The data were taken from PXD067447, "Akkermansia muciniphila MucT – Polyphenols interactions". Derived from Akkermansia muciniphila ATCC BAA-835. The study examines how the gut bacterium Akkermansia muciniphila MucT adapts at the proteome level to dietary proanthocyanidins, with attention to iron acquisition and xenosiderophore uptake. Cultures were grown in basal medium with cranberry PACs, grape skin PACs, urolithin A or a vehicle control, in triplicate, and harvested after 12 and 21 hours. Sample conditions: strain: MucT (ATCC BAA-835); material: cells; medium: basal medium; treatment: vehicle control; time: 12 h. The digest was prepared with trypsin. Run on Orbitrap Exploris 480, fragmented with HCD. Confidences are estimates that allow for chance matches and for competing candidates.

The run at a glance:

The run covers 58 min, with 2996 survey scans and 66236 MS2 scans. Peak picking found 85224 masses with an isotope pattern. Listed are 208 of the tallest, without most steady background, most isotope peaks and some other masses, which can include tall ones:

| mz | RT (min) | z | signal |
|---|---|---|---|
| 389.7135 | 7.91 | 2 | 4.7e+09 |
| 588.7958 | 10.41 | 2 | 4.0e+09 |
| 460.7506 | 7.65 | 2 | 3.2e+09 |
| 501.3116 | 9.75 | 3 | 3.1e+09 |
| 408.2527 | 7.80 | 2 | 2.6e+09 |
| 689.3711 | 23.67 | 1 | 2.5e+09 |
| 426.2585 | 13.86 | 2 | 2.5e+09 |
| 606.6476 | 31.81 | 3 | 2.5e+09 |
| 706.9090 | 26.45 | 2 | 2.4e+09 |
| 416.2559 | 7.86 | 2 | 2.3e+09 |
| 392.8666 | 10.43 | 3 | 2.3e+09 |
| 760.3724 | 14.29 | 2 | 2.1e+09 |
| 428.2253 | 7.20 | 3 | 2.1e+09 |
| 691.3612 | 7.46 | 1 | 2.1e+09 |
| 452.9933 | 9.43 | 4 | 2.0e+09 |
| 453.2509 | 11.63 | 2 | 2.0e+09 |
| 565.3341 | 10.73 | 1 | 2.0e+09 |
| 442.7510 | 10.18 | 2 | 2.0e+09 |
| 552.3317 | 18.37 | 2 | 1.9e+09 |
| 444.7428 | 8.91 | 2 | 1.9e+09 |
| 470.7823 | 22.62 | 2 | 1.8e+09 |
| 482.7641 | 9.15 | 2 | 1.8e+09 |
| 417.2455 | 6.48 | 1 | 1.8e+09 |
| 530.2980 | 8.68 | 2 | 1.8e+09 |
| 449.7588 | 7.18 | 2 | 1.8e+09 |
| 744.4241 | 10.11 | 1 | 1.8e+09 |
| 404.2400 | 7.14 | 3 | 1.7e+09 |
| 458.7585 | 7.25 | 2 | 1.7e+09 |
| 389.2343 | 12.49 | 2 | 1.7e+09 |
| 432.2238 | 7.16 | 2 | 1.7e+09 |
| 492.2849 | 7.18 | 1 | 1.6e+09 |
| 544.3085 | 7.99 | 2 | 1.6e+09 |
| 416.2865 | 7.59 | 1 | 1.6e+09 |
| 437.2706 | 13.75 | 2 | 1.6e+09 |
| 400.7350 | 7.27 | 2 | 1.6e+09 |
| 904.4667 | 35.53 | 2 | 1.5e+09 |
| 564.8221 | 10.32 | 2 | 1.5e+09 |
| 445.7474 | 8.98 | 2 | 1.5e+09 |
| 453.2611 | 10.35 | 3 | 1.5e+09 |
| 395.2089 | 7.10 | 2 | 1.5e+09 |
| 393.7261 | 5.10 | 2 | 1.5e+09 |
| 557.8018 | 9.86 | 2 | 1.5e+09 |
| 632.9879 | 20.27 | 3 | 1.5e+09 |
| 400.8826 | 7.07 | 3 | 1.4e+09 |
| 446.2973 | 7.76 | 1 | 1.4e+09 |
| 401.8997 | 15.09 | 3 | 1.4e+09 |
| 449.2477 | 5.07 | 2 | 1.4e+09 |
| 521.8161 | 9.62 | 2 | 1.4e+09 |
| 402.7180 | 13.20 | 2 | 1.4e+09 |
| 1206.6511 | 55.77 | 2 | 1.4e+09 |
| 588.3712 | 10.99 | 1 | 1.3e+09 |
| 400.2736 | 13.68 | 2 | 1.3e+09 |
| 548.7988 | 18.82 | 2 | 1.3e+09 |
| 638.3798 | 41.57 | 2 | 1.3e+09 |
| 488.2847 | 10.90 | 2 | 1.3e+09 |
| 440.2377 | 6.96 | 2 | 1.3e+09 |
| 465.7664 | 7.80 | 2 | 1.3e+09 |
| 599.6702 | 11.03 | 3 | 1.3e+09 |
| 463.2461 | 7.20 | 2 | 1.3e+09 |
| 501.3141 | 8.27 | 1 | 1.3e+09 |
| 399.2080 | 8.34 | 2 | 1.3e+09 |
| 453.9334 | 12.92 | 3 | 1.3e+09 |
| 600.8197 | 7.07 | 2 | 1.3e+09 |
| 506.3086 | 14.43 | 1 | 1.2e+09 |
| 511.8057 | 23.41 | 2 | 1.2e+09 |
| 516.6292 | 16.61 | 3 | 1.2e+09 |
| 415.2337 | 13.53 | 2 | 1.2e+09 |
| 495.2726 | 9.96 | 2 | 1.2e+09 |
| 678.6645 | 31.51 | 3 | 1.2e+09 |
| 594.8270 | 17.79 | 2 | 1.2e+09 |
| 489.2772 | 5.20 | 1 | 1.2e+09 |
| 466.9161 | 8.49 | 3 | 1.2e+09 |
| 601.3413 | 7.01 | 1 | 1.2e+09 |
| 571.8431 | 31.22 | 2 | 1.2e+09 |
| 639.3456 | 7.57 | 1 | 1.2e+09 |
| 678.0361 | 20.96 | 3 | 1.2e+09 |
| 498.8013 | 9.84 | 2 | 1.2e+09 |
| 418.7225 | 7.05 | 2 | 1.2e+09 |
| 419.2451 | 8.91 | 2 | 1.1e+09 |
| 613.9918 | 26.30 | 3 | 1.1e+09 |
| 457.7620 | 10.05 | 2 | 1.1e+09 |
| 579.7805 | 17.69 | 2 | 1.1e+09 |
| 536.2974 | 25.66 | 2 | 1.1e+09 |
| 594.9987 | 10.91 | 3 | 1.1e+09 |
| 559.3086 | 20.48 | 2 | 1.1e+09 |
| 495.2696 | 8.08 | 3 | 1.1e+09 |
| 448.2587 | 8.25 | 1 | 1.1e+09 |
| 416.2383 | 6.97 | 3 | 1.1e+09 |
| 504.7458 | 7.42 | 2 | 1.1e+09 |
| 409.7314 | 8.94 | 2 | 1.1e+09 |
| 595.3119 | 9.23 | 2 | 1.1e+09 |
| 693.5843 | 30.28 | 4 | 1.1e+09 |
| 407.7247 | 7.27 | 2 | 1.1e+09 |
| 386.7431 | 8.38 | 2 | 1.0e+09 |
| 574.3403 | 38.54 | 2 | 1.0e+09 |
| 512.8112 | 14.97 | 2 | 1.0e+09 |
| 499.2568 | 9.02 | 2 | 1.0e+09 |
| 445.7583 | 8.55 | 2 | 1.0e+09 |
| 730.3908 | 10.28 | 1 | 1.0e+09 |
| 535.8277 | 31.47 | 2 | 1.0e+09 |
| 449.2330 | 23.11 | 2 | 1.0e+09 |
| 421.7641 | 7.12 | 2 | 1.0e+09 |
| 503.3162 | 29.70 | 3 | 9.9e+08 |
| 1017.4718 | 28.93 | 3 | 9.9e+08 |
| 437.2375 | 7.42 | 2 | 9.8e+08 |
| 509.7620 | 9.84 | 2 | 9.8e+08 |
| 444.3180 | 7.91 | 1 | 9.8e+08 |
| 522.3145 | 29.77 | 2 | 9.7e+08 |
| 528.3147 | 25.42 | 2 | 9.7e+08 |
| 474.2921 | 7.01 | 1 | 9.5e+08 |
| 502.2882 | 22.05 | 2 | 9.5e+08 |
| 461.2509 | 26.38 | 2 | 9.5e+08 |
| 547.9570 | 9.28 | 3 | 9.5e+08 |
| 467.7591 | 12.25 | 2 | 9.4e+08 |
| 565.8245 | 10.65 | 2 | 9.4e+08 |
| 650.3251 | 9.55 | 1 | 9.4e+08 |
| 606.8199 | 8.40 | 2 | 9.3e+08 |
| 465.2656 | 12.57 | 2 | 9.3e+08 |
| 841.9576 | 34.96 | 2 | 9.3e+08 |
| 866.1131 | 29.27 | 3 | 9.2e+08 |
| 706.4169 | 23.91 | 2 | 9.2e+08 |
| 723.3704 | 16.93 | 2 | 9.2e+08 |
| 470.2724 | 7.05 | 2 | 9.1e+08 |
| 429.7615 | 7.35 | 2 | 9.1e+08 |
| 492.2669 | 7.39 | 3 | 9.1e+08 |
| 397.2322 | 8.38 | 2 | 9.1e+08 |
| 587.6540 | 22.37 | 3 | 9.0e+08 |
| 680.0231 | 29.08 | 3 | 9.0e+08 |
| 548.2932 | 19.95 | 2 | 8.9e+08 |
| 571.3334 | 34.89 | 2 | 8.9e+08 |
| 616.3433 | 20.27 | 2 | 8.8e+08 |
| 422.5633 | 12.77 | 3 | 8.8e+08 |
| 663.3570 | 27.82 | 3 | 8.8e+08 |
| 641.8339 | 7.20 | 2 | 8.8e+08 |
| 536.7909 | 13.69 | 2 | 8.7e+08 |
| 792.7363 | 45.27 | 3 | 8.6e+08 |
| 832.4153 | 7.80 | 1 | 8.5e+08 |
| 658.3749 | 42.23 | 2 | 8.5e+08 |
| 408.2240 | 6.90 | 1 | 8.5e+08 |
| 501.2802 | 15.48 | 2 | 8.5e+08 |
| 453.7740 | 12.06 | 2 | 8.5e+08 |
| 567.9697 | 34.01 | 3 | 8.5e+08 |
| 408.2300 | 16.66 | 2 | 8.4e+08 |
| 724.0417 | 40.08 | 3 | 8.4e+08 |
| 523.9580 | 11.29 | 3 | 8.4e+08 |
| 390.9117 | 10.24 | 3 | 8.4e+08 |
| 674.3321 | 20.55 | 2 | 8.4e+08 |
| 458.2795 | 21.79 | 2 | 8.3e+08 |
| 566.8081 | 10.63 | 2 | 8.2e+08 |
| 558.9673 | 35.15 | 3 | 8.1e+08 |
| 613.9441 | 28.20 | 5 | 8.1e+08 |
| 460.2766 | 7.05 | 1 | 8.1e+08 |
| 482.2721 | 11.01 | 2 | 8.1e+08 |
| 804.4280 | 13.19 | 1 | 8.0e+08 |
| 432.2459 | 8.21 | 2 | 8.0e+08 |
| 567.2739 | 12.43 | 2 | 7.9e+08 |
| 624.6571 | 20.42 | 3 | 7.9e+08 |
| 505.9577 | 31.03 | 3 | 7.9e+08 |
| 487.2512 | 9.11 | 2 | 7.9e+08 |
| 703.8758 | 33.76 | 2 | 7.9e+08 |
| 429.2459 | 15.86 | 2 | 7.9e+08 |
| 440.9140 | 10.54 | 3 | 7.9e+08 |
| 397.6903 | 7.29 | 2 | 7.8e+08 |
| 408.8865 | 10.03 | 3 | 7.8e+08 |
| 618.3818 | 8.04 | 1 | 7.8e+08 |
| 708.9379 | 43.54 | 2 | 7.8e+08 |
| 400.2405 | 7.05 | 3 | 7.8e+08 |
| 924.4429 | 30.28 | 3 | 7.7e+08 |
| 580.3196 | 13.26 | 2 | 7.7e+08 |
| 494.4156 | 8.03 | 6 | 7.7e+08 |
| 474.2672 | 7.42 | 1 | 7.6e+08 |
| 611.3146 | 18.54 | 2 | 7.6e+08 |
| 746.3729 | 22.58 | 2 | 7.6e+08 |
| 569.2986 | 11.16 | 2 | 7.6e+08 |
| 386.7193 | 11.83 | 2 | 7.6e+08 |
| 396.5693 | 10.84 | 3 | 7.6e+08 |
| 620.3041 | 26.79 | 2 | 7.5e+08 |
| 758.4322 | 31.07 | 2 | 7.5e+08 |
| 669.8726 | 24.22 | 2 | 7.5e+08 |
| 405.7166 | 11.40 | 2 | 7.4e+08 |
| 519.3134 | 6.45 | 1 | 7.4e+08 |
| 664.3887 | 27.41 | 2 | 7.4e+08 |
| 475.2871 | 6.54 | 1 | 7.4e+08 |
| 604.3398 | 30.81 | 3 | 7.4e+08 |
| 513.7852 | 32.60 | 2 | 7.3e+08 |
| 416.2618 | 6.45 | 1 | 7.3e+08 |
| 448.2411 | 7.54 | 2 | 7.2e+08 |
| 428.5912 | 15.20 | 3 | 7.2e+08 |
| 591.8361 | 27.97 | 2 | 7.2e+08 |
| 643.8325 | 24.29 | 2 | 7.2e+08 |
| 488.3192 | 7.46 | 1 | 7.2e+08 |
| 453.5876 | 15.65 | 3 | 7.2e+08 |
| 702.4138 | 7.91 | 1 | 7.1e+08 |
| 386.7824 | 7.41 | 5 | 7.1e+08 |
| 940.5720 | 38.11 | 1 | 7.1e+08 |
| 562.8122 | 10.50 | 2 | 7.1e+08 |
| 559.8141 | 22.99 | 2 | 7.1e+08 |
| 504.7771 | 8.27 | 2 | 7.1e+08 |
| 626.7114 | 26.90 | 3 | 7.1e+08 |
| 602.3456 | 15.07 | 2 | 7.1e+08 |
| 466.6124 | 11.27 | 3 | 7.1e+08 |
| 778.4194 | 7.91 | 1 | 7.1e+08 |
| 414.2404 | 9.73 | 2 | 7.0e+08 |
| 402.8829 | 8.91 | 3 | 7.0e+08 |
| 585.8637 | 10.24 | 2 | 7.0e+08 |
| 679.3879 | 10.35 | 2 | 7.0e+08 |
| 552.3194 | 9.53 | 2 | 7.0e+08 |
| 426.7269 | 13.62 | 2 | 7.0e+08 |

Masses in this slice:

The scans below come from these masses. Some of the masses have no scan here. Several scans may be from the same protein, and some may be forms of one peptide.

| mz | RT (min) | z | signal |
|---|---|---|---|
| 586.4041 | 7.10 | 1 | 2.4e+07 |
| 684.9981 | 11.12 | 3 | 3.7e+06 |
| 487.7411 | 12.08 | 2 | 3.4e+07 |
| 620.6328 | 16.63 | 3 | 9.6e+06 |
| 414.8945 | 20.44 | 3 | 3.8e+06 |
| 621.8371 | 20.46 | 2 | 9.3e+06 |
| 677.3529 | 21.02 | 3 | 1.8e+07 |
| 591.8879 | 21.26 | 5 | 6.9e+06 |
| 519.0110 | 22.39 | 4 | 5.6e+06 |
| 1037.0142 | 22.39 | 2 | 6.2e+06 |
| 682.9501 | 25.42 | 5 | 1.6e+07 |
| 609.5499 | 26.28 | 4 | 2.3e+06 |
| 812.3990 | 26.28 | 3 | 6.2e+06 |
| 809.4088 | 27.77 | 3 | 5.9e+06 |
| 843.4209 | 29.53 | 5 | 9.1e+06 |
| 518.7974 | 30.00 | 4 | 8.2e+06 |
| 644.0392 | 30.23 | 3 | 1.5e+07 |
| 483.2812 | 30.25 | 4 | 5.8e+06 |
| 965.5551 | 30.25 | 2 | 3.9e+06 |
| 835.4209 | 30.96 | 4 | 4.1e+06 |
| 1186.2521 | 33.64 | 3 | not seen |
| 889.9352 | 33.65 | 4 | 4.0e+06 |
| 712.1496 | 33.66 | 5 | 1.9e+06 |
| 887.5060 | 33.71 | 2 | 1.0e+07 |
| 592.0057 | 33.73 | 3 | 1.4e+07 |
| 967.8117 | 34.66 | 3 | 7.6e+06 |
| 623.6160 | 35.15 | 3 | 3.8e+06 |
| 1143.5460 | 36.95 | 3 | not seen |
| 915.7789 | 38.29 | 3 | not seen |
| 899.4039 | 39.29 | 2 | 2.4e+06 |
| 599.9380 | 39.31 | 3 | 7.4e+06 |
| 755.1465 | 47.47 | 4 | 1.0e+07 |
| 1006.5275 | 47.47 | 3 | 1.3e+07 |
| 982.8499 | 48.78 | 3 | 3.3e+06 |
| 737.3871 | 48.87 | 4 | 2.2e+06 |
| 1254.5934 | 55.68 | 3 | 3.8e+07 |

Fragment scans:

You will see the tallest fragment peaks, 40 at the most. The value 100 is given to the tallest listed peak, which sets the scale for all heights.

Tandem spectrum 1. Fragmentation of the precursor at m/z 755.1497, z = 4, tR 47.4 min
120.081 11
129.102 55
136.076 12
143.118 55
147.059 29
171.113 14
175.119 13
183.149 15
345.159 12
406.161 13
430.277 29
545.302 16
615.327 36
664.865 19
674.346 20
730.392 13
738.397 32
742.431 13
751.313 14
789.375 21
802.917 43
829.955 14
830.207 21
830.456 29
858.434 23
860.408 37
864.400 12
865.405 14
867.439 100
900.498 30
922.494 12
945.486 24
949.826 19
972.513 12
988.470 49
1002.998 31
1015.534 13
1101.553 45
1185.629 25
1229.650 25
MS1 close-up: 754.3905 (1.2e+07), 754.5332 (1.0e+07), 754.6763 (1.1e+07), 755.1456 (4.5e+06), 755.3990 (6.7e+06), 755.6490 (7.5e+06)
Assignment: GIC[Propionamide]SIKGGLLDGVEEFVKIQADEDGVVR (strong, 90%)
Peak identities:
mz,ion
867.439,y15 2+
143.118,a2
988.470,y9
1101.553,y10
802.917,y14 2+
860.408,y8
615.327,y11 2+
738.397,y13 2+
1002.998,y18 2+
900.498,b9
430.277,y4
1185.629,b12
1229.650,y11
945.486,y17 2+
858.434,y15-H2O 2+
789.375,y7
674.346,y6
949.826,y26 3+
664.865,y12 2+
545.302,y5
171.113,b2
406.161,internal-EEF
175.119,y1
730.392,b7
345.159,b3
120.081,imm F

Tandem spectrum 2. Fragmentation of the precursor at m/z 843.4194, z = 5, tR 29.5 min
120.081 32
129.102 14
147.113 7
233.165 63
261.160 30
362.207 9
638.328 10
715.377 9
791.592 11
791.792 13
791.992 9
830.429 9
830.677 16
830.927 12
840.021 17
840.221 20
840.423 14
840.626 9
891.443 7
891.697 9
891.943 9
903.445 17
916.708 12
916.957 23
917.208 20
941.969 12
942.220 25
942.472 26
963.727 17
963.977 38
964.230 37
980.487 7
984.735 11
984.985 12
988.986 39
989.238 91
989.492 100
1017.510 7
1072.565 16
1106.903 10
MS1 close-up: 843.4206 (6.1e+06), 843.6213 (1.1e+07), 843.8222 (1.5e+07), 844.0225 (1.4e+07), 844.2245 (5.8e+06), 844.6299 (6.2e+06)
Assignment: FLTSTTDEPGKAHYGMIGYPLKNTLSDNGDVNRGICSIK (weak, 60%); else other (weak, 40%)
Peak identities:
mz,ion
233.165,a2
120.081,imm F
261.160,b2
840.221,parent-NH3 5+ isotope
903.445,y17 2+
840.021,parent-NH3 5+
1072.565,y20 2+
840.423,parent-NH3 5+ 2nd isotope
129.102,y1-H2O
1106.903,y31 3+
638.328,y12 2+
362.207,b3
840.626,parent-NH3 5+ 3rd isotope
715.377,y20 3+
147.113,y1

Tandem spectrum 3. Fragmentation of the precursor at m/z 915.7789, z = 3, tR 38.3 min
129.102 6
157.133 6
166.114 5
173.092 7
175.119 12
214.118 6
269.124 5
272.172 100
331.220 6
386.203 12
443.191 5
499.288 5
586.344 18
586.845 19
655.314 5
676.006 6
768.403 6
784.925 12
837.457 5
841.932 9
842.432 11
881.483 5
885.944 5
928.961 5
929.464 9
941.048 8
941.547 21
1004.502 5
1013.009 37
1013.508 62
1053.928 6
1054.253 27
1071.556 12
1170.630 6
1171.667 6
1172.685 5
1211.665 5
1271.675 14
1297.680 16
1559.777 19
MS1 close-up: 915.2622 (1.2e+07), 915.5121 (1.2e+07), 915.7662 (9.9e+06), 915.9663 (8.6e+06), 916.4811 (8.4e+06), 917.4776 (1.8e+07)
Assignment: ALNVYIQDPPYAVNQDYDAVSFSR (weak, 50%); else DGTYEGAIYPEDFLAVRRQMEER (very weak, 10%); else other (weak, 40%)
Peak identities (first sequence):
mz,ion
175.119,y1
157.133,a2
Apparently also in the isolation window: FDPTVTVSFHLTVDPR (2+, m/z 915.97): y2 272.172, y7 837.457, y9 1071.556, y10 1170.630, y11 1271.675, b14 1559.777

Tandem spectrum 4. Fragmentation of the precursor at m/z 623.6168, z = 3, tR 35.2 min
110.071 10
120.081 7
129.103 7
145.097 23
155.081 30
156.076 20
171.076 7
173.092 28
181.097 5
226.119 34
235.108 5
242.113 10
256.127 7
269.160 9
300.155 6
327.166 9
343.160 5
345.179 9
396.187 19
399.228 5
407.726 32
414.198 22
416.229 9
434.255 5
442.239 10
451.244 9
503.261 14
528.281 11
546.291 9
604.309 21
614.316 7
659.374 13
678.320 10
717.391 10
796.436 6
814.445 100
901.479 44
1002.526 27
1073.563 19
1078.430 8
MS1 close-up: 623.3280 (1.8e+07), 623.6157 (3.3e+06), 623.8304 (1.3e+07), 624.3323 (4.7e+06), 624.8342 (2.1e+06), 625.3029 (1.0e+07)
Assignment: DFEHLC[Propionamide]FDIEDMRK (very weak, 35%); else other (moderate, 65%)
Peak identities:
mz,ion
110.071,imm H
678.320,y5
1078.430,b8
120.081,imm F
129.103,y1-H2O
434.255,y3
235.108,a2

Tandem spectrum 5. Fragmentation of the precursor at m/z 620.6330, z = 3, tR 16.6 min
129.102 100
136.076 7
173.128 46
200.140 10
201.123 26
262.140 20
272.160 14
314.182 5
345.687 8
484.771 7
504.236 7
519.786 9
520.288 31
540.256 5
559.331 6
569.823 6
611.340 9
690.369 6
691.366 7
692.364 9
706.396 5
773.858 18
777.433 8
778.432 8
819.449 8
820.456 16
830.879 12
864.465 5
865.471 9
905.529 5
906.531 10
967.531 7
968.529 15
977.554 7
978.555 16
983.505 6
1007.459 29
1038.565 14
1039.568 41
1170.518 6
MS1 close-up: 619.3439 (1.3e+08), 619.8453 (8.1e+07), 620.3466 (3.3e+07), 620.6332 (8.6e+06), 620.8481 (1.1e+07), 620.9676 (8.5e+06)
Assignment: AKNPAAHYPYENGGGWK (strong, 90%)
Peak identities:
mz,ion
129.102,y1-H2O
1007.459,y9
773.858,y14 2+
830.879,y15 2+
200.140,b2
345.687,b7 2+
504.236,y9 2+
136.076,imm Y
1170.518,y10
690.369,b7
314.182,b3

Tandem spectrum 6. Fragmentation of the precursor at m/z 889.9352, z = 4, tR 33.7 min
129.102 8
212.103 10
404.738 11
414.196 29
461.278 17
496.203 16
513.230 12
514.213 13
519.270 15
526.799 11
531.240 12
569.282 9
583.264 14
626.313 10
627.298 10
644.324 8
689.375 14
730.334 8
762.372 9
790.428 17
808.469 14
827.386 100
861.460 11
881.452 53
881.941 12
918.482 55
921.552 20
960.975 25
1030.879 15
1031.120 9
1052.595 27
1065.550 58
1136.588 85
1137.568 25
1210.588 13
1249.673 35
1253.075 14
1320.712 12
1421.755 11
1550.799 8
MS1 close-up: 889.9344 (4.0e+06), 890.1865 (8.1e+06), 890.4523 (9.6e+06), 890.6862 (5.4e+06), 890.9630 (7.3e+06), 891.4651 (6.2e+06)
Assignment: KSQHTLIIMPTWNDEKNGPDNPGGVPFYGMGR (strong, 90%)
Peak identities:
mz,ion
827.386,y7
414.196,y7 2+
1052.595,b9
921.552,b8
461.278,b8 2+
1253.075,y23 2+
808.469,b7
583.264,y5
1210.588,b21 2+
526.799,b9 2+
404.738,b7 2+
212.103,internal-PGG
569.282,y11 2+
1550.799,b13
730.334,y6

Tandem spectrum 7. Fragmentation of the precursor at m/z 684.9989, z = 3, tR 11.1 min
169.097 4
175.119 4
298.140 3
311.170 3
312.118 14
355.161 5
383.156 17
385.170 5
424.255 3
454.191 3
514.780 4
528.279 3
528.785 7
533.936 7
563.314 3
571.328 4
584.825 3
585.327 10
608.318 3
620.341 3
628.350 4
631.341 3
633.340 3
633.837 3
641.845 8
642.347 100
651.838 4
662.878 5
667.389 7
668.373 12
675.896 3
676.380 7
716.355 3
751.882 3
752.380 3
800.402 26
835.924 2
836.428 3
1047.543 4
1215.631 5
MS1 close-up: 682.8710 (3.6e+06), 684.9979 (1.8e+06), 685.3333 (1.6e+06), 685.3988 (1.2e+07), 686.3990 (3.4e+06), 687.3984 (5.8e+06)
Assignment: no reliable match

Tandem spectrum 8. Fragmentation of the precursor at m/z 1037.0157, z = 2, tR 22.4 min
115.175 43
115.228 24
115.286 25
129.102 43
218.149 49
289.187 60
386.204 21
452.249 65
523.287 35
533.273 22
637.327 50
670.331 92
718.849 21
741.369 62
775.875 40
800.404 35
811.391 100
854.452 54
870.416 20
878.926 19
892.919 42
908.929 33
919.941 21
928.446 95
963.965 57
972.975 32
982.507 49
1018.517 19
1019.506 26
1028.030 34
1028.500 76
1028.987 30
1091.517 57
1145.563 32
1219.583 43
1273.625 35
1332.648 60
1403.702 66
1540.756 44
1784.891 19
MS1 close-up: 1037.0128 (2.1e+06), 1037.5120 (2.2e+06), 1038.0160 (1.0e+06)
Assignment: KQEFHALQYQYNAYAAK (very strong, 99%)
Peak identities:
mz,ion
811.391,b13 2+
928.446,y8
670.331,b5
1028.500,parent-NH3 2+
1403.702,y12
452.249,y4
741.369,b6
1332.648,y11
289.187,y3
963.965,b16 2+
1091.517,y9
854.452,b7
637.327,y6
982.507,b8
218.149,y2
1540.756,y13
1219.583,y10
129.102,y1-H2O
892.919,b14 2+
775.875,b12 2+
800.404,y7
523.287,y5
1273.625,b10
908.929,y15 2+
972.975,y16 2+
1145.563,b9
533.273,b4
718.849,b11 2+
919.941,b15-NH3 2+
386.204,b3

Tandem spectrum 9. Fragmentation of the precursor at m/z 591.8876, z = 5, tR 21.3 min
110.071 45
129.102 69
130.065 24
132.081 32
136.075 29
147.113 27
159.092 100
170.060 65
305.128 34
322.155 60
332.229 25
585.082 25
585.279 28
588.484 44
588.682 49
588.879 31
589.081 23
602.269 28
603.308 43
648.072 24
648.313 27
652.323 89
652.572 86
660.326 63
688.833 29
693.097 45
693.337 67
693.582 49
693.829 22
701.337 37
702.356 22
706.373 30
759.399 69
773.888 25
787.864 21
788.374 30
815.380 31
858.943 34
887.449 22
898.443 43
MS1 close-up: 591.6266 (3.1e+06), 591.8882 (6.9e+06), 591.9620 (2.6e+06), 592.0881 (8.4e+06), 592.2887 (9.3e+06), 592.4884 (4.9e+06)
Assignment: WYGGMAHELGHGLNLPHNHQTASDGKK (weak, 60%); else other (weak, 40%)
Peak identities:
mz,ion
159.092,imm W
129.102,y1-H2O
660.326,y12 2+
322.155,a2
588.682,parent-NH3 5+ isotope
110.071,imm H
588.484,parent-NH3 5+
858.943,y16 2+
588.879,parent-NH3 5+ 2nd isotope
706.373,y7
136.075,imm Y
147.113,y1
332.229,y3
773.888,y14 2+
589.081,parent-NH3 5+ 3rd isotope
Apparently also in the isolation window: RDWSGVNAQGVEVAER (3+, m/z 591.63): b5 602.269, y5 603.308, b6 701.337, y7 759.399, b7 815.380

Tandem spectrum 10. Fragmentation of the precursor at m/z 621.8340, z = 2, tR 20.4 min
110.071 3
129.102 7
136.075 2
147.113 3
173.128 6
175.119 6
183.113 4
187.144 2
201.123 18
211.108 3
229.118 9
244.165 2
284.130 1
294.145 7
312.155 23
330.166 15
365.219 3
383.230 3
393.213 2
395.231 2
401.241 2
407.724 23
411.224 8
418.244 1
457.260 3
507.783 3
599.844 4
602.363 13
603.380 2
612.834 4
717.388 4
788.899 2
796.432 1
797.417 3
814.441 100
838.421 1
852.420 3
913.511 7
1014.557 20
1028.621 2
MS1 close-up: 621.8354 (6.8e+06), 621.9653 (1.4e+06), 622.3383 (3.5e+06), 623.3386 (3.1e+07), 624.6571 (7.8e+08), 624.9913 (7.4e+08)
Assignment: EVTVPDALKDR (strong, 90%)
Peak identities:
mz,ion
814.441,y7
407.724,y7 2+
312.155,b3-H2O
1014.557,y9
201.123,a2
330.166,b3
602.363,y5
229.118,b2
411.224,b4-H2O
913.511,y8
175.119,y1
612.834,parent-H2O 2+
717.388,y6
211.108,b2-H2O
457.260,y8 2+
797.417,y7-NH3
507.783,y9 2+
418.244,y3
796.432,y7-H2O

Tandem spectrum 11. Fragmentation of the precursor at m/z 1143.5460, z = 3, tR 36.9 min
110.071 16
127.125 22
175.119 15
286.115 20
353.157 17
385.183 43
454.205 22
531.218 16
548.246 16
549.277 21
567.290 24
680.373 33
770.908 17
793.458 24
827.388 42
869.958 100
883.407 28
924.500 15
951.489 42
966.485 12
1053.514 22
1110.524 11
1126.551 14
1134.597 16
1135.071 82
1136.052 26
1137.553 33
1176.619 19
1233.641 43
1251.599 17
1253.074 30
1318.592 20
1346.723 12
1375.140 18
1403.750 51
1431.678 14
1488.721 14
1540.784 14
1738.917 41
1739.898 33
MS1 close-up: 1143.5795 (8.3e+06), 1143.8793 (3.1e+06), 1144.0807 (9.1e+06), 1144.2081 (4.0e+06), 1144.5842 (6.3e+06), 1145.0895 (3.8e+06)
Relative to scan 6, this peptide measures about 128.10 Da lighter. Recurring here: scan 6's y7 and y23 2+. Shifted by that mass: scan 6's b7 to 680.373 (b6 here), b8 to 793.458 (b7 here), b9 to 924.500 (b8 here).
Assignment: SQHTLIIMPTWNDEKNGPDNPGGVPFYGMGR (strong, 90%)
Peak identities:
mz,ion
827.388,y7
1137.553,y11
680.373,b6
1253.074,y23 2+
567.290,b5
793.458,b7
454.205,b4
549.277,b5-H2O
1318.592,y24 2+
1375.140,y25 2+
353.157,b3
1251.599,y12
110.071,imm H
175.119,y1
924.500,b8
1431.678,y26 2+
Apparently also in the isolation window: NGNVYPTHGLGPIAQYMNLAR (2+, m/z 1143.57): b3 286.115, b4 385.183, b5 548.246, b8 883.407, y8 966.485, b10 1053.514, y10 1176.619, y11 1233.641, y12 1346.723, y13 1403.750, y16 1738.917

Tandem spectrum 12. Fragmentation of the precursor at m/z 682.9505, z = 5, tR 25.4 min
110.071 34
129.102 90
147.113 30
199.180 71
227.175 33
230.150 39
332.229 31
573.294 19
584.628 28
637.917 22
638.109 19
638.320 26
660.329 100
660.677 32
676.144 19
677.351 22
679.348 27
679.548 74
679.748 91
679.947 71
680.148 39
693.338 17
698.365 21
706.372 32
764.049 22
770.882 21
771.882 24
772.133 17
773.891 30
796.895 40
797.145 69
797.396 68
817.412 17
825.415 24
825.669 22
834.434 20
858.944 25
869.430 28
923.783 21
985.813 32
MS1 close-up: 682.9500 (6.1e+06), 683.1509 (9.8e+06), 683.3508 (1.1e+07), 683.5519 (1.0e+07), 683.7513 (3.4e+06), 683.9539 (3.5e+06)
Assignment: LLTKWYGGMAHELGHGLNLPHNHQTASDGKK (strong, 90%)
Peak identities:
mz,ion
660.329,y12 2+
679.748,parent-NH3 5+ isotope
129.102,y1-H2O
679.548,parent-NH3 5+
199.180,a2
679.947,parent-NH3 5+ 2nd isotope
680.148,parent-NH3 5+ 3rd isotope
230.150,internal-TK
110.071,imm H
227.175,b2
706.372,y7
985.813,y27 3+
332.229,y3
773.891,y14 2+
147.113,y1
869.430,y25 3+
584.628,b16 3+
679.348,parent-H2O 5+
858.944,y16 2+
764.049,y21 3+
923.783,y26 3+
770.882,b14-NH3 2+
834.434,y8
817.412,y8-NH3

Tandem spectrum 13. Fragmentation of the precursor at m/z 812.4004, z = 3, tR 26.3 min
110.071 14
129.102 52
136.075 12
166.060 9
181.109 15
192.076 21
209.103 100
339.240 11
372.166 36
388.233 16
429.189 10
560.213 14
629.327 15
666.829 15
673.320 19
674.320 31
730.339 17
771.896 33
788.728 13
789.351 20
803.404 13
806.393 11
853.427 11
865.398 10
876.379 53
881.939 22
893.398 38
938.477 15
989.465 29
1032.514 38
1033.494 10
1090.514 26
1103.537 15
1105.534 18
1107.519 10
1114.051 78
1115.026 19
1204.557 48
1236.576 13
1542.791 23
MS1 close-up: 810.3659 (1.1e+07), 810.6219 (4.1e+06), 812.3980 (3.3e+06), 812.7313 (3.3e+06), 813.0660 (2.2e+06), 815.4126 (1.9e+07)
Assignment: AHYGMIGYPLKNTLSDNGDVNR (very strong, 99%)
Peak identities:
mz,ion
209.103,b2
1114.051,y20 2+
876.379,y8
1204.557,y11
1032.514,y19 2+
893.398,b8
372.166,b3
771.896,y14 2+
674.320,y6
989.465,y9
1090.514,y10
1542.791,y14
881.939,y16 2+
789.351,y7
673.320,b6
1105.534,y20-NH3 2+
730.339,b7
388.233,y3
1103.537,b10
181.109,a2
938.477,y17 2+
666.829,y12 2+
110.071,imm H
136.075,imm Y
806.393,parent-H2O 3+
853.427,y15 2+
339.240,internal-PLK
865.398,a8
429.189,b4

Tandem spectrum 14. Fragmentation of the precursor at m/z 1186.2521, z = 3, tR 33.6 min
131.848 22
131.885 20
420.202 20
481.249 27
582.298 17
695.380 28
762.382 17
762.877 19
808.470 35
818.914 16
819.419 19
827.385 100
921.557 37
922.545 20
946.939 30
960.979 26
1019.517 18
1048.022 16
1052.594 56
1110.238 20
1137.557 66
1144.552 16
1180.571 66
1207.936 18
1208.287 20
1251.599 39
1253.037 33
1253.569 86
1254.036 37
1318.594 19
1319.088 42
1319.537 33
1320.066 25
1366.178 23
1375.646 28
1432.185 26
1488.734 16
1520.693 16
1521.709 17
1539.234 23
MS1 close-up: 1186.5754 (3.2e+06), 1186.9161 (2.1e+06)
Same neutral mass as scan 6, in a different charge state and at about the same time. Recurring here: that scan's b7, b8, b9 and y7.
Assignment: KSQHTLIIMPTWNDEKNGPDNPGGVPFYGMGR (strong, 90%)
Peak identities:
mz,ion
827.385,y7
1137.557,y11
1180.571,parent-NH3 3+
1052.594,b9
1319.088,y24 2+ isotope
1251.599,y12
921.557,b8
808.470,b7
695.380,b6
481.249,b4
420.202,y4
1318.594,y24 2+
1521.709,y15 isotope
582.298,b5
1520.693,y15
1144.552,b20-H2O 2+

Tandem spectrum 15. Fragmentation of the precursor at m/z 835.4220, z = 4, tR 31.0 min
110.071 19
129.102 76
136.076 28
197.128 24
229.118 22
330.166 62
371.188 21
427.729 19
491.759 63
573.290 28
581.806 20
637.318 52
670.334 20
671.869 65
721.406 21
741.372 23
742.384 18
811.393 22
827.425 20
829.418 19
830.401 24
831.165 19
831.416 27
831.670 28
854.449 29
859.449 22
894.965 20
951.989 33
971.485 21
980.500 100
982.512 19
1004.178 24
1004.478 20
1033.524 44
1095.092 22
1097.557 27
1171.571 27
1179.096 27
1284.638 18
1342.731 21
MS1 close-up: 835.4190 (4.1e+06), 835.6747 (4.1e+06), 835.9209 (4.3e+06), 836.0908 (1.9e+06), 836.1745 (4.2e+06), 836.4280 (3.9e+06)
Relative to scan 8, this peptide measures about 1265.64 Da heavier. Shared peaks include that scan's b5, b6, b7, b8 and b13 2+.
Assignment: KQEFHALQYQYNAYAAKLAEFKQTHPVD (very strong, 99%)
Peak identities:
mz,ion
491.759,b8 2+
330.166,y3
637.318,b10 2+
1033.524,y18 2+
951.989,y17 2+
854.449,b7
573.290,b9 2+
136.076,imm Y
831.670,parent-NH3 4+ 2nd isotope
1171.571,y10
1097.557,y19 2+
1179.096,y20 2+
831.416,parent-NH3 4+ isotope
197.128,internal-PV
741.372,b6
859.449,y15 2+
811.393,b13 2+
971.485,y8
371.188,b6 2+
894.965,y16 2+
670.334,b5
110.071,imm H
831.165,parent-NH3 4+
427.729,b7 2+
982.512,b8

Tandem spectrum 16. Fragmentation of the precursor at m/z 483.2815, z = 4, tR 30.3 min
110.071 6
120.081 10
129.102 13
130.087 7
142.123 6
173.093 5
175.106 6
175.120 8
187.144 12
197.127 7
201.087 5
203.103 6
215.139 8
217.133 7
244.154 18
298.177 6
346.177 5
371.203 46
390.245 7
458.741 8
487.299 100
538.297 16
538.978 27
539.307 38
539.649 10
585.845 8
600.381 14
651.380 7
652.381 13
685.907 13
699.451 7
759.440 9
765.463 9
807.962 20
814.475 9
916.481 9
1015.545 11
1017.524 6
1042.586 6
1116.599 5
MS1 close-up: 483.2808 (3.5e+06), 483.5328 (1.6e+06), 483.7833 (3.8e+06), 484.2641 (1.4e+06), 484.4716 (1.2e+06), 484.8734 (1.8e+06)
Assignment: ITTPFTVKDIDVLPSKR (very strong, 99%)
Peak identities:
mz,ion
487.299,y4
539.307,y14 3+ isotope
538.978,y14 3+
807.962,y14 2+
244.154,y4 2+
600.381,y5
685.907,y12 2+
187.144,a2
120.081,imm F
759.440,y13 2+
814.475,y7
215.139,b2
175.120,y1
585.845,y10 2+
699.451,y6
197.127,b2-H2O
390.245,y3
175.106,internal-TT-CO
203.103,internal-TT
298.177,b3-H2O
1042.586,y9
346.177,internal-TPF

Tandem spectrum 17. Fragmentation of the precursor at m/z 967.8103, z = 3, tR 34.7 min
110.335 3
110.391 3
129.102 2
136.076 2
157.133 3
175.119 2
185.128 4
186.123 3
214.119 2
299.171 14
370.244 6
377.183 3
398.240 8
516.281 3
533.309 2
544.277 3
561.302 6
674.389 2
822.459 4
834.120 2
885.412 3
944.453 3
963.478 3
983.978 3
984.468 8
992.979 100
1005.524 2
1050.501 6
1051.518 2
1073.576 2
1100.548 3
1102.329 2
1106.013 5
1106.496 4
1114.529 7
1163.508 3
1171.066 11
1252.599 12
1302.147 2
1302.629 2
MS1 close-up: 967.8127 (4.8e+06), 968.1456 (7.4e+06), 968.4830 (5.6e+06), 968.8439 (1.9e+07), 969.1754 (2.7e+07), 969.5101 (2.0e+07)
Assignment: ALNVYIQDPPYAVNQDYDAVSFSRR (strong, 90%)
Peak identities:
mz,ion
992.979,y17 2+
299.171,b3
1252.599,y21 2+
1171.066,y20 2+
398.240,b4
984.468,y17-NH3 2+
1114.529,y19 2+
1050.501,y18 2+
370.244,a4
561.302,b5
1106.013,y19-NH3 2+
822.459,y7
185.128,b2
186.123,internal-NV-CO
983.978,y17-H2O 2+
944.453,y16 2+
157.133,a2
1100.548,y9
544.277,b5-NH3
377.183,internal-NVY
214.119,internal-NV
533.309,a5
175.119,y1
674.389,b6
136.076,imm Y

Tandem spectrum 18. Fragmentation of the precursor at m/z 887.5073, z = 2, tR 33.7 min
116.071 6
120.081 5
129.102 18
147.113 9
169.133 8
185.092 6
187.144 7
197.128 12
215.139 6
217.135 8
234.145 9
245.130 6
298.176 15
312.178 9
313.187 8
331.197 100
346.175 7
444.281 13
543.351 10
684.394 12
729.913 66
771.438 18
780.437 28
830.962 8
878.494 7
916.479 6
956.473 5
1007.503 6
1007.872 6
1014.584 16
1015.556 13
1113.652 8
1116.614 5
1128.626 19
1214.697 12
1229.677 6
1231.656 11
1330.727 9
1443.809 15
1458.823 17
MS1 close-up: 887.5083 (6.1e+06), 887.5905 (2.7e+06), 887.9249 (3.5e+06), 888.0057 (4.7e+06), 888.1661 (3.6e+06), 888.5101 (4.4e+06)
Against scan 16, this peptide measures about 156.10 Da lighter. The peaks in common include that scan's b2. Moved by the same mass, divided by the ion's charge: scan 16's y3 to 234.145 (y2 here), y4 to 331.197 (y3 here), y5 to 444.281 (y4 here), y6 to 543.351 (y5 here), y14 2+ to 729.913 (y13 2+ here).
Assignment: ITTPFTVKDIDVLPSK (very strong, 99%)
Peak identities:
mz,ion
331.197,y3
729.913,y13 2+
780.437,y14 2+
771.438,y14-H2O 2+
129.102,y1-H2O
1458.823,y13
1014.584,y9
1443.809,b13
298.176,b3-H2O
444.281,y4
197.128,b2-H2O
1214.697,y11
1231.656,b11
543.351,y5
1330.727,b12
234.145,y2
147.113,y1
830.962,y15 2+
1113.652,y10
217.135,internal-PF-CO
313.187,y3-H2O
346.175,internal-TPF
187.144,a2
878.494,parent-H2O 2+
185.092,internal-PS
215.139,b2
245.130,internal-PF
120.081,imm F

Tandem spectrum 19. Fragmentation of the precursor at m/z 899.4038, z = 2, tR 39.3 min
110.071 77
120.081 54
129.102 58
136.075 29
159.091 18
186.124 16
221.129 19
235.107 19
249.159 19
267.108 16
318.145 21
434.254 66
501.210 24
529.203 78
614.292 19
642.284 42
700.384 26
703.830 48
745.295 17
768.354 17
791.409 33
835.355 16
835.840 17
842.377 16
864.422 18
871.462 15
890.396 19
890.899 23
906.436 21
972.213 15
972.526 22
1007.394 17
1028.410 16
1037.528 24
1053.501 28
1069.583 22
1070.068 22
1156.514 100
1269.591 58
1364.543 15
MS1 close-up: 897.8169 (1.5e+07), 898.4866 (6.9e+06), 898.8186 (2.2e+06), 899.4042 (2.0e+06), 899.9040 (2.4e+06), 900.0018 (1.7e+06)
Assignment: DFEHLCFDIEDMRK (very strong, 99%)
Peak identities:
mz,ion
1156.514,y9
529.203,b4
110.071,imm H
434.254,y3
1269.591,y10
129.102,y1-H2O
120.081,imm F
703.830,y11 2+
642.284,b5
791.409,y6
1053.501,y8
501.210,a4
890.899,parent-NH3 2+
906.436,y7
235.107,a2
890.396,parent-H2O 2+
614.292,a5
745.295,b6
1007.394,b8
768.354,y12 2+
267.108,internal-EH
1364.543,b11

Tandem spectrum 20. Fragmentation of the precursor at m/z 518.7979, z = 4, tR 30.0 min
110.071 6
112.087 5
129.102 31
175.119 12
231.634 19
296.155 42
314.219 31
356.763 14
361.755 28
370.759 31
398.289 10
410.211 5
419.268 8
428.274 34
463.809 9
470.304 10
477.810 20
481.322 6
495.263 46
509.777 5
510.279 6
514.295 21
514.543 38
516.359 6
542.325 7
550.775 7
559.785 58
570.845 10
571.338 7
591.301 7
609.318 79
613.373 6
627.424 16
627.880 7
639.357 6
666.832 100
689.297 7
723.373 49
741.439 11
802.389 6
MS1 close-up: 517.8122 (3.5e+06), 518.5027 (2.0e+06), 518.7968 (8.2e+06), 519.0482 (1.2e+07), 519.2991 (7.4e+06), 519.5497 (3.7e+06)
Assignment: not identified

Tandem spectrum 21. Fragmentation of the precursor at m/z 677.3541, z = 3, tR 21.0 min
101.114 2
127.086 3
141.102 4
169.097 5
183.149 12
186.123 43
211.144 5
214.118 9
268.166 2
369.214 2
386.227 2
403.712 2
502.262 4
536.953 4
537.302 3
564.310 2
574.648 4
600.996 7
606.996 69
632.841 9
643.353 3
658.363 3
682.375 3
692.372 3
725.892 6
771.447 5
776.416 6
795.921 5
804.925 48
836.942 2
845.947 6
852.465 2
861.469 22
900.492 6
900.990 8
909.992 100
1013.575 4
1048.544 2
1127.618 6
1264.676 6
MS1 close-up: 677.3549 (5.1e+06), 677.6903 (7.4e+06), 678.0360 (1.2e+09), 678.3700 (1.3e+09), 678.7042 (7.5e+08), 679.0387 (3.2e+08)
Assignment: AAQELDEFFKAHPDRKK (weak, 60%); else other (weak, 40%)
Peak identities: -
Apparently also in the isolation window: NVPLGTSVHNIEIRPGSGGK (3+, m/z 678.04): b2 214.118, y6 502.262, y7 658.363, y8 771.447, y9 900.492, y10 1013.575, y11 1127.618, y12 1264.676

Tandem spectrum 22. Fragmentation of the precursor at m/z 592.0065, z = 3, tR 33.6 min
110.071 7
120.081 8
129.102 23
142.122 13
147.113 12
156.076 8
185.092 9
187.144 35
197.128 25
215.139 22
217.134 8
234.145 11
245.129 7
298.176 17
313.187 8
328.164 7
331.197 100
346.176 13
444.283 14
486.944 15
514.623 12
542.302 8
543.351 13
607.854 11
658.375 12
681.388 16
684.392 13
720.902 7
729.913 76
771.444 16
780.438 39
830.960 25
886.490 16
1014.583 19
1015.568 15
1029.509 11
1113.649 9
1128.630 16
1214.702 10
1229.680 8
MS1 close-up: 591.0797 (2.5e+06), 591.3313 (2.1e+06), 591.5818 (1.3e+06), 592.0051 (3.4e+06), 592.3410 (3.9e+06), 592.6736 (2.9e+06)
Same neutral mass as scan 18, at another charge and at about the same time. Recurring here: scan 18's y4, y5, y9, y10, y11, y13 2+, y14 2+ and y15 2+.
Assignment: ITTPFTVKDIDVLPSK (very strong, 99%)
Peak identities:
mz,ion
331.197,y3
729.913,y13 2+
780.438,y14 2+
187.144,a2
197.128,b2-H2O
830.960,y15 2+
129.102,y1-H2O
215.139,b2
1014.583,y9
298.176,b3-H2O
886.490,y8
681.388,y12 2+
486.944,y13 3+
444.283,y4
543.351,y5
346.176,internal-TPF
147.113,y1
658.375,y6
234.145,y2
607.854,y11 2+
1214.702,y11
1113.649,y10
185.092,internal-PS
120.081,imm F
542.302,b5-H2O
217.134,internal-PF-CO
313.187,y3-H2O
328.164,internal-TPF-H2O
720.902,y13-H2O 2+
245.129,internal-PF

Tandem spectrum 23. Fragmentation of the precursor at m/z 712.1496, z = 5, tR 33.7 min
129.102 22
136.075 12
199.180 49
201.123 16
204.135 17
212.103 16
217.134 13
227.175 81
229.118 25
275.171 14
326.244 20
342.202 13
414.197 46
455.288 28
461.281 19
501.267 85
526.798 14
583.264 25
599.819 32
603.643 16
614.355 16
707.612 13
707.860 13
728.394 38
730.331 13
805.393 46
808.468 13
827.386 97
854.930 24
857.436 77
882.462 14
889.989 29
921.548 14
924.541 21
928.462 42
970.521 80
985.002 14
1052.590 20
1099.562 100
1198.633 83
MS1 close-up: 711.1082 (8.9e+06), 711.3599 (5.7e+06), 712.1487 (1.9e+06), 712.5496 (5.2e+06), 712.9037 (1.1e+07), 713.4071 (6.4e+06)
Same neutral mass as scan 6, in a different charge state and at about the same time. Recurring here: scan 6's b8, b8 2+, b9, b9 2+, y5, y6, y7 and y7 2+.
Assignment: KSQHTLIIMPTWNDEKNGPDNPGGVPFYGMGR (weak, 60%); else other (weak, 40%)
Peak identities:
mz,ion
827.386,y7
414.197,y7 2+
583.264,y5
1052.590,b9
461.281,b8 2+
212.103,internal-PGG
526.798,b9 2+
921.548,b8
730.331,y6
808.468,b7
136.075,imm Y
Apparently also in the isolation window: LLVELENLPEAGK (2+, m/z 712.91): y2 204.135, b2 227.175, y3 275.171, b3 326.244, b4 455.288, y5 501.267, y7 728.394, y8 857.436, b8 924.541, y9 970.521, y10 1099.562, y11 1198.633

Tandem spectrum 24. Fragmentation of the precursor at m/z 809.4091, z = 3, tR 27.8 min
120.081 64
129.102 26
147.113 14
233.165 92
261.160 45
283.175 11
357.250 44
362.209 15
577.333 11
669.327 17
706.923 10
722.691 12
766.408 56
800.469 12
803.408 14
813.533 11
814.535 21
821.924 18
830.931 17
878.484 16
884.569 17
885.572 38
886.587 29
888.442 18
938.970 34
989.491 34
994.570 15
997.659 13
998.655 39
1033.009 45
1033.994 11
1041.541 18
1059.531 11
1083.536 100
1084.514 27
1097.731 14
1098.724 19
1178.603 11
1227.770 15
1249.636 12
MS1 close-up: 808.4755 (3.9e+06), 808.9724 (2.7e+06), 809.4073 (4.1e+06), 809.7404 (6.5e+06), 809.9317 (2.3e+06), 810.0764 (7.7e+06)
Assignment: FLTSTTDEPGKAHYGMIGYPLK (very strong, 99%)
Peak identities:
mz,ion
1083.536,y20 2+
233.165,a2
120.081,imm F
766.408,y14 2+
261.160,b2
1033.009,y19 2+
357.250,y3
938.970,y17 2+
989.491,y18 2+
129.102,y1-H2O
1041.541,y9
821.924,y15-H2O 2+
888.442,y16 2+
830.931,y15 2+
878.484,y8
362.209,b3
147.113,y1
803.408,parent-H2O 3+
722.691,y20 3+
1249.636,y11
577.333,y5
1178.603,y10
283.175,internal-PGK

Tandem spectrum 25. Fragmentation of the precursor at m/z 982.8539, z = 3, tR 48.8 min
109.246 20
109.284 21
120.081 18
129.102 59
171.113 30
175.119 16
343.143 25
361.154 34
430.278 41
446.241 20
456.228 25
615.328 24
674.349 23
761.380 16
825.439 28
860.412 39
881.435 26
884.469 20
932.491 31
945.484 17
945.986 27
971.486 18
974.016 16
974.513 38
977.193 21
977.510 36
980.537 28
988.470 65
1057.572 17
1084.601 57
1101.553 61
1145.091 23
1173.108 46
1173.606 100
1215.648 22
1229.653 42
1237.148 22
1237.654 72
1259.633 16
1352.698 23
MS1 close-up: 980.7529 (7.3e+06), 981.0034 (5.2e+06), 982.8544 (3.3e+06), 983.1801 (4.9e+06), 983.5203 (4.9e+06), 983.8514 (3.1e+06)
Relative to scan 1, the neutral mass is about 71.03 Da lighter. The peaks in common include scan 1's y4, y6, y8, y9, y10, y11, y11 2+ and y17 2+.
Assignment: GICSIKGGLLDGVEEFVKIQADEDGVVR (strong, 90%)
Peak identities:
mz,ion
1173.606,y22 2+ isotope
988.470,y9
1101.553,y10
1173.108,y22 2+
1229.653,y11
430.278,y4
860.412,y8
361.154,b4
171.113,b2
945.986,y17 2+ isotope
343.143,b4-H2O
456.228,b5-H2O
615.328,y11 2+
674.349,y6
1237.148,y23 2+
120.081,imm F
1057.572,b11
945.484,y17 2+
175.119,y1

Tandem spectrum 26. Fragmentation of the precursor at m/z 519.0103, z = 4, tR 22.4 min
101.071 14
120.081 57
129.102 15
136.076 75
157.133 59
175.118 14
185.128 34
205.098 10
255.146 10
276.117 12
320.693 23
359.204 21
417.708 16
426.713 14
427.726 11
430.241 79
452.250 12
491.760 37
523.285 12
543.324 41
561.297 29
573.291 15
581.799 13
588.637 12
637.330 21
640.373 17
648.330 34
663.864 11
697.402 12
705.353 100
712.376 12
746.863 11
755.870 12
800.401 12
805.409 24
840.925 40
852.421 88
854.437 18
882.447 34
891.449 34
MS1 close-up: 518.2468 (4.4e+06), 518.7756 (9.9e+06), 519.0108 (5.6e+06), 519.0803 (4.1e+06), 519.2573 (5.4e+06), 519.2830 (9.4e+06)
Same neutral mass as scan 8, in a different charge state and at about the same time. Recurring here: scan 8's b7, y4, y5, y6 and y7.
Assignment: KQEFHALQYQYNAYAAK (strong, 90%)
Peak identities:
mz,ion
136.076,imm Y
120.081,b2-H2O 2+
491.760,b8 2+
637.330,y6
854.437,b7
129.102,y1-H2O
573.291,b9 2+
101.071,imm Q
523.285,y5
452.250,y4
800.401,y7
427.726,b7 2+
Apparently also in the isolation window: ALFGSGTEVR (2+, m/z 518.78): y1 175.118, b2 185.128, y5 561.297, y6 648.330, y7 705.353, y8 852.421

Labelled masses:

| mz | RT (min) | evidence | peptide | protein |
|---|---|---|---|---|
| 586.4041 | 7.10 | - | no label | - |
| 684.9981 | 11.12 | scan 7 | no label | - |
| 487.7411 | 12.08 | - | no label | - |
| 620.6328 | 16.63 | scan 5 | AKNPAAHYPYENGGGWK | Peptidase M43 pregnancy-associated plasma-A domain-containing protein (B2UR60) |
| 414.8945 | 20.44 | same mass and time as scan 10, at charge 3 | EVTVPDALKDR | Peptidase M43 pregnancy-associated plasma-A domain-containing protein (B2UR60) |
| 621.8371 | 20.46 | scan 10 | EVTVPDALKDR | Peptidase M43 pregnancy-associated plasma-A domain-containing protein (B2UR60) |
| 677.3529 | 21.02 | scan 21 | AAQELDEFFKAHPDRKK (uncertain) | Peptidase M43 pregnancy-associated plasma-A domain-containing protein (B2UR60), if the peptide is right |
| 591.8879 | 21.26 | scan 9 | WYGGMAHELGHGLNLPHNHQTASDGKK (uncertain) | Peptidase M43 pregnancy-associated plasma-A domain-containing protein (B2UR60), if the peptide is right |
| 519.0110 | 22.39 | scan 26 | KQEFHALQYQYNAYAAK | Lipoprotein (B2UL35) |
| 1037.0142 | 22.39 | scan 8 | KQEFHALQYQYNAYAAK | Lipoprotein (B2UL35) |
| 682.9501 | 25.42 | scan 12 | LLTKWYGGMAHELGHGLNLPHNHQTASDGKK | Peptidase M43 pregnancy-associated plasma-A domain-containing protein (B2UR60) |
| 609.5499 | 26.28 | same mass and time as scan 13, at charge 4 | AHYGMIGYPLKNTLSDNGDVNR | Nucleotidyltransferase (A0A2N8IJL4) |
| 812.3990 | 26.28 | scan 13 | AHYGMIGYPLKNTLSDNGDVNR | Nucleotidyltransferase (A0A2N8IJL4) |
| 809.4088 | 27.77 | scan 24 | FLTSTTDEPGKAHYGMIGYPLK | Nucleotidyltransferase (A0A2N8IJL4) |
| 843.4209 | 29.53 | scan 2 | FLTSTTDEPGKAHYGMIGYPLKNTLSDNGDVNRGICSIK (uncertain) | Nucleotidyltransferase (A0A2N8IJL4), if the peptide is right |
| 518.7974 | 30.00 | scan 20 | no label | - |
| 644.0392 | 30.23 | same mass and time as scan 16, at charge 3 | ITTPFTVKDIDVLPSKR | Lipoprotein (B2UL35) |
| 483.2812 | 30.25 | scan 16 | ITTPFTVKDIDVLPSKR | Lipoprotein (B2UL35) |
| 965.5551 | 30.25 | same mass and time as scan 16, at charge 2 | ITTPFTVKDIDVLPSKR | Lipoprotein (B2UL35) |
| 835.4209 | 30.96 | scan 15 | KQEFHALQYQYNAYAAKLAEFKQTHPVD | Lipoprotein (B2UL35) |
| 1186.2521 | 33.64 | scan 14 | KSQHTLIIMPTWNDEKNGPDNPGGVPFYGMGR | Peptidase M43 pregnancy-associated plasma-A domain-containing protein (B2UR60) |
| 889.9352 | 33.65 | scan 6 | KSQHTLIIMPTWNDEKNGPDNPGGVPFYGMGR | Peptidase M43 pregnancy-associated plasma-A domain-containing protein (B2UR60) |
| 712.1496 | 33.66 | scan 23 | KSQHTLIIMPTWNDEKNGPDNPGGVPFYGMGR (uncertain) | Peptidase M43 pregnancy-associated plasma-A domain-containing protein (B2UR60), if the peptide is right |
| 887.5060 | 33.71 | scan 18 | ITTPFTVKDIDVLPSK | Lipoprotein (B2UL35) |
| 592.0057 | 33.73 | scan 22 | ITTPFTVKDIDVLPSK | Lipoprotein (B2UL35) |
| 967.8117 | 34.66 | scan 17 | ALNVYIQDPPYAVNQDYDAVSFSRR | Peptidase M43 pregnancy-associated plasma-A domain-containing protein (B2UR60) |
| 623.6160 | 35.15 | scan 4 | DFEHLC[Propionamide]FDIEDMRK (only a guess) | Lipoprotein (B2UL35), if the peptide is right |
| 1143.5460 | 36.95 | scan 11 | SQHTLIIMPTWNDEKNGPDNPGGVPFYGMGR | Peptidase M43 pregnancy-associated plasma-A domain-containing protein (B2UR60) |
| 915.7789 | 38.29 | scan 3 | ALNVYIQDPPYAVNQDYDAVSFSR (only a guess) | Peptidase M43 pregnancy-associated plasma-A domain-containing protein (B2UR60), if the peptide is right |
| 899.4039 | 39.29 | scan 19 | DFEHLCFDIEDMRK | Lipoprotein (B2UL35) |
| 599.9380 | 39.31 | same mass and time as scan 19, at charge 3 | DFEHLCFDIEDMRK | Lipoprotein (B2UL35) |
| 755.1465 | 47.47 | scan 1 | GIC[Propionamide]SIKGGLLDGVEEFVKIQADEDGVVR | Nucleotidyltransferase (A0A2N8IJL4) |
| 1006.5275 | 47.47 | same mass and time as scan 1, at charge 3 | GIC[Propionamide]SIKGGLLDGVEEFVKIQADEDGVVR | Nucleotidyltransferase (A0A2N8IJL4) |
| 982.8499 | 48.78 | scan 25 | GICSIKGGLLDGVEEFVKIQADEDGVVR | Nucleotidyltransferase (A0A2N8IJL4) |
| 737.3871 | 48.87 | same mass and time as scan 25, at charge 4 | GICSIKGGLLDGVEEFVKIQADEDGVVR | Nucleotidyltransferase (A0A2N8IJL4) |
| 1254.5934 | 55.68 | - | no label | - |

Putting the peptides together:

- Scans 1, 13, 24 and 25: 3 peptides of Nucleotidyltransferase (CXU09_07540, A0A2N8IJL4). These scans cover residues 135-195 of its 302 residues. Scan 2 may belong here too.
- Scans 5, 6, 10, 11, 12, 14 and 17: 6 peptides of Peptidase M43 pregnancy-associated plasma-A domain-containing protein (Amuc_1119, B2UR60). These scans cover residues 25-35, 107-123, 140-171, 195-225 and 302-326 of its 385 residues. Scans 3, 9, 21 and 23 may belong here too.
- Scans 8, 15, 16, 18, 19, 22 and 26: 5 peptides of Lipoprotein (Amuc_1486, B2UL35). These scans cover residues 89-105, 107-120 and 126-153 of its 153 residues. Scan 4 may belong here too.